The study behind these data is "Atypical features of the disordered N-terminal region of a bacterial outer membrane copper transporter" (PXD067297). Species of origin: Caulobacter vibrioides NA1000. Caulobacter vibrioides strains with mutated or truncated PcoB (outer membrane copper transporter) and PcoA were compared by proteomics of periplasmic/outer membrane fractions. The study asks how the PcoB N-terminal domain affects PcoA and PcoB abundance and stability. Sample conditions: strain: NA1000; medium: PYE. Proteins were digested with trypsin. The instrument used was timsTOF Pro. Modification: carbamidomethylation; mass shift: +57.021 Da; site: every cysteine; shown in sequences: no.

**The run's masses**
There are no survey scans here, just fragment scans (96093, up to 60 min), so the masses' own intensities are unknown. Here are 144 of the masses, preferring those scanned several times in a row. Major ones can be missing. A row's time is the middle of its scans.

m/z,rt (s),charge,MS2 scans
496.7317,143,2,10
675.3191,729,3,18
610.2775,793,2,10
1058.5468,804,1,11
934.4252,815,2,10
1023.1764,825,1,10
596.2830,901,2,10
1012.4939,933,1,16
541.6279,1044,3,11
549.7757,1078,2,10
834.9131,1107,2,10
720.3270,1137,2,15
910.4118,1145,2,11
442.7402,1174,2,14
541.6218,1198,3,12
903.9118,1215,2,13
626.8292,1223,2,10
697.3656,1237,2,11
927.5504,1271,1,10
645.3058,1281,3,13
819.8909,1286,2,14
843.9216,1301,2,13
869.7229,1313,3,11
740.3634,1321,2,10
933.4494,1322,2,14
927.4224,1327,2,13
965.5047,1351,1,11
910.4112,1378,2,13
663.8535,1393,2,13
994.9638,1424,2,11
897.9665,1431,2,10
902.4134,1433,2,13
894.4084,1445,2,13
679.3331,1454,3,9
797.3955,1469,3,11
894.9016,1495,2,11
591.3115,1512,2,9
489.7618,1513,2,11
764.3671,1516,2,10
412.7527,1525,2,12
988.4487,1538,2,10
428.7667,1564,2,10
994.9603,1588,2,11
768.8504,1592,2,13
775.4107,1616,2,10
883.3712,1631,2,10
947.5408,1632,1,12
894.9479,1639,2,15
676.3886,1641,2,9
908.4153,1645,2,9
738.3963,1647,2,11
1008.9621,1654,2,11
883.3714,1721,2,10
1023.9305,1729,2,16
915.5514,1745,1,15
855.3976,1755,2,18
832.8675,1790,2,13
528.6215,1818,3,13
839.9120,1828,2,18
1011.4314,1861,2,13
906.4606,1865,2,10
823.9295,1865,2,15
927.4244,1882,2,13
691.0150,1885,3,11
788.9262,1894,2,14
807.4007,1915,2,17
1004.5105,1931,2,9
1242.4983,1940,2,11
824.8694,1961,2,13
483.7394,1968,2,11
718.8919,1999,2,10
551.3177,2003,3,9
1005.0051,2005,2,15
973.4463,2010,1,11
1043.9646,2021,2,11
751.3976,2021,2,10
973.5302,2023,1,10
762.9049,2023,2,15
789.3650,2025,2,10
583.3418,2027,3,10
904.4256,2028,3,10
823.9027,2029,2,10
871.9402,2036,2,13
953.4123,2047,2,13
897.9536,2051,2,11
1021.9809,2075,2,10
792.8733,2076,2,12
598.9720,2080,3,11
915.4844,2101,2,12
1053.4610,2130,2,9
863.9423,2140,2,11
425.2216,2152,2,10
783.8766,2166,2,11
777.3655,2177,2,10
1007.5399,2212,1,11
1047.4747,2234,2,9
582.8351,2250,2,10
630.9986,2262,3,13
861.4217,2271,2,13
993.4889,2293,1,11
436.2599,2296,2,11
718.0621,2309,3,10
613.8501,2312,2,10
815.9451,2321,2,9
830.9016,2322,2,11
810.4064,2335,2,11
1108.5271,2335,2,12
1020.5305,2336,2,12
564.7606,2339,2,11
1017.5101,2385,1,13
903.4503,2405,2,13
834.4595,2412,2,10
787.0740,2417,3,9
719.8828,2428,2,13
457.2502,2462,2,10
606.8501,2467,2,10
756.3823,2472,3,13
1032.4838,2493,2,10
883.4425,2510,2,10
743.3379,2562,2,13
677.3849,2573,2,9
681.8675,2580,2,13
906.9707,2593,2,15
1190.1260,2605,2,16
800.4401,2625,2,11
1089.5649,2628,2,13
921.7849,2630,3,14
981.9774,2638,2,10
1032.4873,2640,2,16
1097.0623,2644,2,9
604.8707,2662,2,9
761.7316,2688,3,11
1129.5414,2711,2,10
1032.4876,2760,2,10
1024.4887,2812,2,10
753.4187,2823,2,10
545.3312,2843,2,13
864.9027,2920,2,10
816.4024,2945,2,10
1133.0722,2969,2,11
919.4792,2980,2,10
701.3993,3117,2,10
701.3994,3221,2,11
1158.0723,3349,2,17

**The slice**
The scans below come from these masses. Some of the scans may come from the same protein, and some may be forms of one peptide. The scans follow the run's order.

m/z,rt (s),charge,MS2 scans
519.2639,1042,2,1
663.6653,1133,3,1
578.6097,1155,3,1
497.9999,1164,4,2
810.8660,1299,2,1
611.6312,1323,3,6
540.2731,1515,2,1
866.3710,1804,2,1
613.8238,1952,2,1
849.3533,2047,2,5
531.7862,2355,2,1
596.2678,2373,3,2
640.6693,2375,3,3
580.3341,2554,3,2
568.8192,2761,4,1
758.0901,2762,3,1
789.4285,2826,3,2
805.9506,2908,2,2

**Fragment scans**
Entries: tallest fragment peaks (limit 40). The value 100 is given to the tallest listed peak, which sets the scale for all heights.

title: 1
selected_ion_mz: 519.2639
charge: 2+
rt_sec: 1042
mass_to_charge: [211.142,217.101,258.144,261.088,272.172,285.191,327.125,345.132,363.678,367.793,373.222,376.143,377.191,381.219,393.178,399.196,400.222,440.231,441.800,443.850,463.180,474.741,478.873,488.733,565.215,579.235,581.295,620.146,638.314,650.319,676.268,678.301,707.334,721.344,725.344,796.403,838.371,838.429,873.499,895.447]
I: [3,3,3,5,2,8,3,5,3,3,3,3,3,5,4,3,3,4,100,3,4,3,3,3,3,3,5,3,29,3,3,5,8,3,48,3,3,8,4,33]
Ions assigned: 381.219 y3; 581.295 y5; 638.314 y6; 725.344 y7; 838.429 y8; 895.447 y9; 400.222 b5; 707.334 y7-H2O; 474.741 y10-H2O^2; 258.144 internal GLS
Call: AAGLSGAEYAK (confidence 99%)

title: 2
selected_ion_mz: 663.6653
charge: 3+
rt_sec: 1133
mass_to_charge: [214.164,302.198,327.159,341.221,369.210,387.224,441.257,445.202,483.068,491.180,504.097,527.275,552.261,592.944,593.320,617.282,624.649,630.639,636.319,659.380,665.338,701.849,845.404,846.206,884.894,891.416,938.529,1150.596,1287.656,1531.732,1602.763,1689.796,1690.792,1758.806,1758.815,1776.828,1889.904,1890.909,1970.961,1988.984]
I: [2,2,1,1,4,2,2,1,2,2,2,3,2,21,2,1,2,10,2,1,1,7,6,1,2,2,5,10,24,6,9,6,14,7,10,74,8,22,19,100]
Ions assigned: 527.275 y8^2; 1150.596 y9; 1287.656 y10; 701.849 y11^2; 1531.732 y12; 1602.763 y13; 1689.796 y14; 845.404 y14^2; 1776.828 y15; 592.944 y15^3; 1889.904 y16; 630.639 y16^3; 387.224 b4; 1758.815 y15-H2O; 369.210 b4-H2O; 1988.984 precursor
Call: VLSSAEDHPDVEELHRR (confidence 99%)

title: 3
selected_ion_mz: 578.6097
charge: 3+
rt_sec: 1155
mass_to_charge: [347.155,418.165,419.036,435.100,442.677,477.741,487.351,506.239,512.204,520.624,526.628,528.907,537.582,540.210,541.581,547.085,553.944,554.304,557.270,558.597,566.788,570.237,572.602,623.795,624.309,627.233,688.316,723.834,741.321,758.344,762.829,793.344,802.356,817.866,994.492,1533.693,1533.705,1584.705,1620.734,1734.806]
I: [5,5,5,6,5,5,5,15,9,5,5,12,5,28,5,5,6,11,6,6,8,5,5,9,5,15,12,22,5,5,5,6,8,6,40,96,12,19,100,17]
Ions assigned: 554.304 y4; 994.492 y8; 623.795 y10^2; 688.316 y11^2; 723.834 y12^2; 1533.693 y13; 1620.734 y14; 758.344 y13-H2O^2; 802.356 y14-NH3^2; 572.602 precursor-H2O^3; 570.237 internal PDVEE
Call: LSSAEDHPDVEELHR (confidence 99%)

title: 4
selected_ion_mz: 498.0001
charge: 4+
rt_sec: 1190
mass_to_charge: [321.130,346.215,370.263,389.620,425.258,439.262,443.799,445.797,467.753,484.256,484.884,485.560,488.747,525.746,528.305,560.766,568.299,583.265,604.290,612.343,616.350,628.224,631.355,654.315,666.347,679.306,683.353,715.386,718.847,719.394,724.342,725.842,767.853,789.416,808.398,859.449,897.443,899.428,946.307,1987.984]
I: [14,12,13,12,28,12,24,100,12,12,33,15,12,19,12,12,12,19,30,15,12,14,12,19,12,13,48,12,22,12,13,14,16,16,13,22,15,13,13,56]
Ions assigned: 425.258 y3; 683.353 y5; 897.443 y7; 604.290 b11^2; 488.747 y8-H2O^2; 679.306 y11-H2O^2; 439.262 b4-NH3; 899.428 b16-NH3^2
Call: RVLSSAEDHPDVEELHR (confidence 50%)

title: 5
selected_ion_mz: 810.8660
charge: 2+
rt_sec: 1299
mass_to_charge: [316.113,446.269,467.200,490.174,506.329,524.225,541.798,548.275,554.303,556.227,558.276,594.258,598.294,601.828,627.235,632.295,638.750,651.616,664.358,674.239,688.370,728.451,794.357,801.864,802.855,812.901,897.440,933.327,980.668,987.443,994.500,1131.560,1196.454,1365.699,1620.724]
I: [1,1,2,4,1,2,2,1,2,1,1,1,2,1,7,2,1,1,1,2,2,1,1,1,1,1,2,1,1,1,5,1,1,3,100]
Ions assigned: 554.303 y4; 897.440 y7; 994.500 y8; 1131.560 y9; 490.174 b5; 627.235 b6; 1196.454 b11; 801.864 precursor-H2O^2; 1620.724 precursor
Call: SSAEDHPDVEELHR (confidence 90%)

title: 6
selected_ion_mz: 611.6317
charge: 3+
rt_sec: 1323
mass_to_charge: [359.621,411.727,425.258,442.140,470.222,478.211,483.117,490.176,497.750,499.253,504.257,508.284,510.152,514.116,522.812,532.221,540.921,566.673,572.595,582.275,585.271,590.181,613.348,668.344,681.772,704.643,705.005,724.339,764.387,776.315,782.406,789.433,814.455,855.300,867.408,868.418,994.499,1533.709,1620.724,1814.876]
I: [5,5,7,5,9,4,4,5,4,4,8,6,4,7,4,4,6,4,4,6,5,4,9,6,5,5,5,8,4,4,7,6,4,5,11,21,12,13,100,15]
Against scan 3, this peptide measures about 99.07 Da heavier. Shared peaks include scan 3's y8, y13 and y14.
Ions assigned: 425.258 y3; 782.406 y6; 994.499 y8; 497.750 y8^2; 1533.709 y13; 1620.724 y14; 867.408 y15^2
Call: VLSSAEDHPDVEELHR (confidence 90%)

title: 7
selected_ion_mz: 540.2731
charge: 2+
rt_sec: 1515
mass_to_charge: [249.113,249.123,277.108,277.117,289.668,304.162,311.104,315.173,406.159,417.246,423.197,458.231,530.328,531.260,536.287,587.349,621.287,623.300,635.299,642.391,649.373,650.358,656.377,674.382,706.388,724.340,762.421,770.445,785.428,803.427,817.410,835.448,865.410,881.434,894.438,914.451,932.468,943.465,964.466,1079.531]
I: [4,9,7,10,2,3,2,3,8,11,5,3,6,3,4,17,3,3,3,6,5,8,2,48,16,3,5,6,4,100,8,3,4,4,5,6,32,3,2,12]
Ions assigned: 304.162 y2; 417.246 y3; 530.328 y4; 587.349 y5; 674.382 y6; 803.427 y7; 932.468 y8; 277.117 b2; 406.159 b3; 656.377 y6-H2O; 914.451 y8-H2O; 458.231 y8-NH3^2; 249.123 a2; 531.260 precursor-H2O^2; 1079.531 precursor
Call: FEESGIIER (confidence 99%)

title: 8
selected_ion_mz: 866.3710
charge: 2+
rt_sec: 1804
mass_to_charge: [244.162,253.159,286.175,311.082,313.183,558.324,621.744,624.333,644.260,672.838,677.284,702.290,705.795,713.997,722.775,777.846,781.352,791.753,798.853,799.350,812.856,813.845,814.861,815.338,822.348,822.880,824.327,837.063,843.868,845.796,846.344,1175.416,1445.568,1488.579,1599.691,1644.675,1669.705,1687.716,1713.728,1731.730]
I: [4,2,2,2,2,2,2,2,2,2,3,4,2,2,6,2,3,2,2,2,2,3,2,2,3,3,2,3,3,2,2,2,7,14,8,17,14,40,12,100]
Ions assigned: none made
Call: unassigned

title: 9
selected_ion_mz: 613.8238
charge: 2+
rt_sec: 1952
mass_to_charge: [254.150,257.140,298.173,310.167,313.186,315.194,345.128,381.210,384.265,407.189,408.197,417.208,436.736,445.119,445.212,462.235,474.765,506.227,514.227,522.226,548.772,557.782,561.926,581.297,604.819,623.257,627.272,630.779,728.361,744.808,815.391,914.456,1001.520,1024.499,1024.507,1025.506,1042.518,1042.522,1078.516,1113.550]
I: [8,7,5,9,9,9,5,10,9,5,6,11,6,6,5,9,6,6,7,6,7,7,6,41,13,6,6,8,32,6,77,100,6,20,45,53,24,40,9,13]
Ions assigned: 381.210 y3; 581.297 y5; 728.361 y6; 815.391 y7; 408.197 y7^2; 914.456 y8; 1042.522 y9; 1113.550 y10; 313.186 b3; 1024.507 y9-H2O; 1025.506 y9-NH3; 548.772 y10-NH3^2; 604.819 precursor-H2O^2; 462.235 internal QVSF
Call: LAQVSFAEAYK (confidence 99%)

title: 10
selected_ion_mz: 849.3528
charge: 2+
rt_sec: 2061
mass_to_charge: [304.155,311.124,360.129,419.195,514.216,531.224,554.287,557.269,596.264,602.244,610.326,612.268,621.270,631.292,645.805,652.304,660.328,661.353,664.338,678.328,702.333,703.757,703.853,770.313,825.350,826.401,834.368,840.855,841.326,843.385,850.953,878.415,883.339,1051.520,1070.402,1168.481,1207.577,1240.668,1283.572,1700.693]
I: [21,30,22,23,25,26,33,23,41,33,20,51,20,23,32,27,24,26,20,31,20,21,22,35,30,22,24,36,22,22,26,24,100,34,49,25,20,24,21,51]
Ions assigned: none made
Call: no peptide assigned

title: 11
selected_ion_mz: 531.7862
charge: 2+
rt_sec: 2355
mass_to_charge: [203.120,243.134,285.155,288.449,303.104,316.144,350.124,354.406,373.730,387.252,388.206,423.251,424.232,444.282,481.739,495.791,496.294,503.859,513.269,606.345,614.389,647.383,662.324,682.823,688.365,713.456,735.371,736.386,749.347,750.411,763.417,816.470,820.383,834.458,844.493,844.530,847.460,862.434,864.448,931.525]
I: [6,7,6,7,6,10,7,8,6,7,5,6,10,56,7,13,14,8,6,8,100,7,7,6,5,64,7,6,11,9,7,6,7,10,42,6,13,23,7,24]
Ions assigned: 444.282 y4; 614.389 y6; 713.456 y7; 844.493 y8; 931.525 y9; 350.124 b3
Call: MSMVGLPLSK (confidence 99%)

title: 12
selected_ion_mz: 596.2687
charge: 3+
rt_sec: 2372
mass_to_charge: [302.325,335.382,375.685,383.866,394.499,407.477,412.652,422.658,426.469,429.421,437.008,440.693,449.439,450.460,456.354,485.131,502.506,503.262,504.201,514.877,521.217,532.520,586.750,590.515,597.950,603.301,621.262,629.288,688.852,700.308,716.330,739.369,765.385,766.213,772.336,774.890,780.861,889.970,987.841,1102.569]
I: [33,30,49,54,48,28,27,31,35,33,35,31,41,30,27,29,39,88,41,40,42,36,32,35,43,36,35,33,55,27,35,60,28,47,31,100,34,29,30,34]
Ions assigned: none made
Call: none found

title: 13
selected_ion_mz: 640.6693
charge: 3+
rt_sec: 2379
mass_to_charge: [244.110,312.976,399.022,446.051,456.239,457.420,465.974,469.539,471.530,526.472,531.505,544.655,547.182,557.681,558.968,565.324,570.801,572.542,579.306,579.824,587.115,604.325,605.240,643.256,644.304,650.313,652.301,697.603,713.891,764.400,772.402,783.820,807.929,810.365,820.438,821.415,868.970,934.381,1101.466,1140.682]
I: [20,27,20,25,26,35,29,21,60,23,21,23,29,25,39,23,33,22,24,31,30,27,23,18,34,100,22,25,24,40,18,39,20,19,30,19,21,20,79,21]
Ions assigned: 650.313 y6; 772.402 b8; 579.306 b13^2; 713.891 b16^2; 807.929 b18^2; 456.239 b10-NH3^2; 570.801 b13-NH3^2
Call: ANPPHVGVVGATGLVGGMMR (confidence 90%)

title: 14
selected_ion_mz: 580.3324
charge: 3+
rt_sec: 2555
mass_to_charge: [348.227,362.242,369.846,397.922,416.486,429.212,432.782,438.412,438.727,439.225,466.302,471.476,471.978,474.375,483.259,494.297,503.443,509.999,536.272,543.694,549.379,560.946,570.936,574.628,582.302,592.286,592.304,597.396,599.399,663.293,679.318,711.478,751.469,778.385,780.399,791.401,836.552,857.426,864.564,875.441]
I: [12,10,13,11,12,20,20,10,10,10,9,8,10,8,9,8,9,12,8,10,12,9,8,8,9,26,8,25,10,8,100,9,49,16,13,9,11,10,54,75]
Ions assigned: 592.286 y5; 679.318 y6; 778.385 y7; 875.441 y8; 597.396 b5; 751.469 b7; 432.782 b8^2; 857.426 y8-H2O; 466.302 b4-H2O
Call: KILEIPGLPVSGTCVR (confidence 90%)

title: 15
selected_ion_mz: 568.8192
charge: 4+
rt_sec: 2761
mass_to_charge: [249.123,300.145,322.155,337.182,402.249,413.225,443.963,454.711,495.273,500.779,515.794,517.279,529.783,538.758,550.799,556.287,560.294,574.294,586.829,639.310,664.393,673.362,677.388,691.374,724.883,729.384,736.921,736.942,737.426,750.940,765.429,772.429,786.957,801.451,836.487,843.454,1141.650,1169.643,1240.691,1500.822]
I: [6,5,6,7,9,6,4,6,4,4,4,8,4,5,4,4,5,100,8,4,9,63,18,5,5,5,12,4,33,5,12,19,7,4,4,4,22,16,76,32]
Ions assigned: 402.249 y3; 517.279 y4; 574.294 y5; 673.362 y6; 337.182 y6^2; 772.429 y7; 765.429 b7; 1169.643 b11; 1240.691 b12; 677.388 b13^2; 1500.822 b14; 556.287 y5-H2O; 737.426 a7; 1141.650 a11
Call: VRPDPTVPHGLALFVVGDNLR (confidence 90%)

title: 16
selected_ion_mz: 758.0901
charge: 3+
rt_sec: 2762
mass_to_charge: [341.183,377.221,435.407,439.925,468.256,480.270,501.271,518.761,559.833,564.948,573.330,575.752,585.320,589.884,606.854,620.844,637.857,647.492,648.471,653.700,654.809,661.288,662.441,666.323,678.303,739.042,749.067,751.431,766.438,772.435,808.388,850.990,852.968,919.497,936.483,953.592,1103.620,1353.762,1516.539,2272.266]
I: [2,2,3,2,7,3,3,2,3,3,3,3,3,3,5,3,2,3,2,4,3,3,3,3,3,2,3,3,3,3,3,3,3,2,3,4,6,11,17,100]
Ions assigned: 772.435 y7; 919.497 y8; 1103.620 y10; 468.256 b4; 585.320 b11^2; 620.844 b12^2; 1353.762 b13; 2272.266 precursor
Call: VRPDPTVPHGLALFVVGDNLR (confidence 90%)

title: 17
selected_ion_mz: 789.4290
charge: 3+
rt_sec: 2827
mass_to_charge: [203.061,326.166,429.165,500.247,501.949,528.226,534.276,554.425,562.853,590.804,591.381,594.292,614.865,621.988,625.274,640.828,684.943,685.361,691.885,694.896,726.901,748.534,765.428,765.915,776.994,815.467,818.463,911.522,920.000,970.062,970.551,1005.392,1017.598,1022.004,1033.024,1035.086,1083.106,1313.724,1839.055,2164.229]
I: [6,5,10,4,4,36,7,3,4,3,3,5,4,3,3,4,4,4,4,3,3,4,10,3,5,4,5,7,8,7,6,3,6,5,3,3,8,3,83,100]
Ions assigned: 1017.598 y9; 765.428 y14^2; 1839.055 y17; 2164.229 y20; 429.165 b4; 528.226 b5; 625.274 b6; 911.522 y17-NH3^2
Call: SDPEVPLVVAEVNPHALQNIPK (confidence 90%)

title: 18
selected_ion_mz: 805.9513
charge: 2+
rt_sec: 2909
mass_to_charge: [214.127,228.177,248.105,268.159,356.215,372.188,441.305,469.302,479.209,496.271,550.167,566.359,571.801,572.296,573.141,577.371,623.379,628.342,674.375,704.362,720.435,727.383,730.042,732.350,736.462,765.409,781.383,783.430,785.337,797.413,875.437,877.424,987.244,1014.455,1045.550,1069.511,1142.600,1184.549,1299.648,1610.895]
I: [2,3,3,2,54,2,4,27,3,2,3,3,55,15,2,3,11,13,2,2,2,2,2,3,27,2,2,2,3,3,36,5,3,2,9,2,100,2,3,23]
Against scan 14, the neutral mass is about 128.09 Da lighter. Shared peaks include that scan's y8. Shifted by that mass: scan 14's b5 to 469.302 (b4 here), b7 to 623.379 (b6 here).
Ions assigned: 875.437 y8; 1045.550 y10; 1142.600 y11; 571.801 y11^2; 628.342 y12^2; 356.215 b3; 469.302 b4; 566.359 b5; 623.379 b6; 736.462 b7; 441.305 a4; 1610.895 precursor
Call: ILEIPGLPVSGTCVR (confidence 90%)

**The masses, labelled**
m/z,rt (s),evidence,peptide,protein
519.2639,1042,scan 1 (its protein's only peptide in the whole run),AAGLSGAEYAK,DUF4199 domain-containing protein (A0A0H3C5P5) (rests on one peptide)
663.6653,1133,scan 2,VLSSAEDHPDVEELHRR,fur
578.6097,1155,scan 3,LSSAEDHPDVEELHR,fur
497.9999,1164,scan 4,RVLSSAEDHPDVEELHR (only a guess),"fur, if the peptide is right"
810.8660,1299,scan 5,SSAEDHPDVEELHR,fur
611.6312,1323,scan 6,VLSSAEDHPDVEELHR,fur
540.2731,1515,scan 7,FEESGIIER,fur
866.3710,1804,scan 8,unknown,-
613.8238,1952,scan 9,LAQVSFAEAYK,Uncharacterized protein (A0A0H3CAB0)
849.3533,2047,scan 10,unknown,-
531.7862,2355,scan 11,MSMVGLPLSK,Uncharacterized protein (A0A0H3CAB0)
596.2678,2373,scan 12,unknown,-
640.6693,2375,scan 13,ANPPHVGVVGATGLVGGMMR,asd
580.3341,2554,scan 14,KILEIPGLPVSGTCVR,asd
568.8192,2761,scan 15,VRPDPTVPHGLALFVVGDNLR,asd
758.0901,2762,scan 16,VRPDPTVPHGLALFVVGDNLR,asd
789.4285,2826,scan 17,SDPEVPLVVAEVNPHALQNIPK,asd
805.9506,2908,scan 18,ILEIPGLPVSGTCVR,asd

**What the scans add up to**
- Scans 2, 3, 5, 6 and 7: 5 peptides of Ferric uptake regulation protein (fur, A0A0H3C2M1). These scans cover residues 25-41 and 61-69 of its 135 residues. Scan 4 may belong here too.
- Scans 9 and 11: 2 peptides of Uncharacterized protein (CCNA_02377, A0A0H3CAB0). These scans cover residues 62-72 and 172-181 of its 240 residues.
- Scans 13, 14, 15, 16, 17 and 18: 5 peptides of Aspartate-semialdehyde dehydrogenase (asd, A0A0H3CDS9). These scans cover residues 8-27, 108-129, 240-255 and 311-331 of its 348 residues.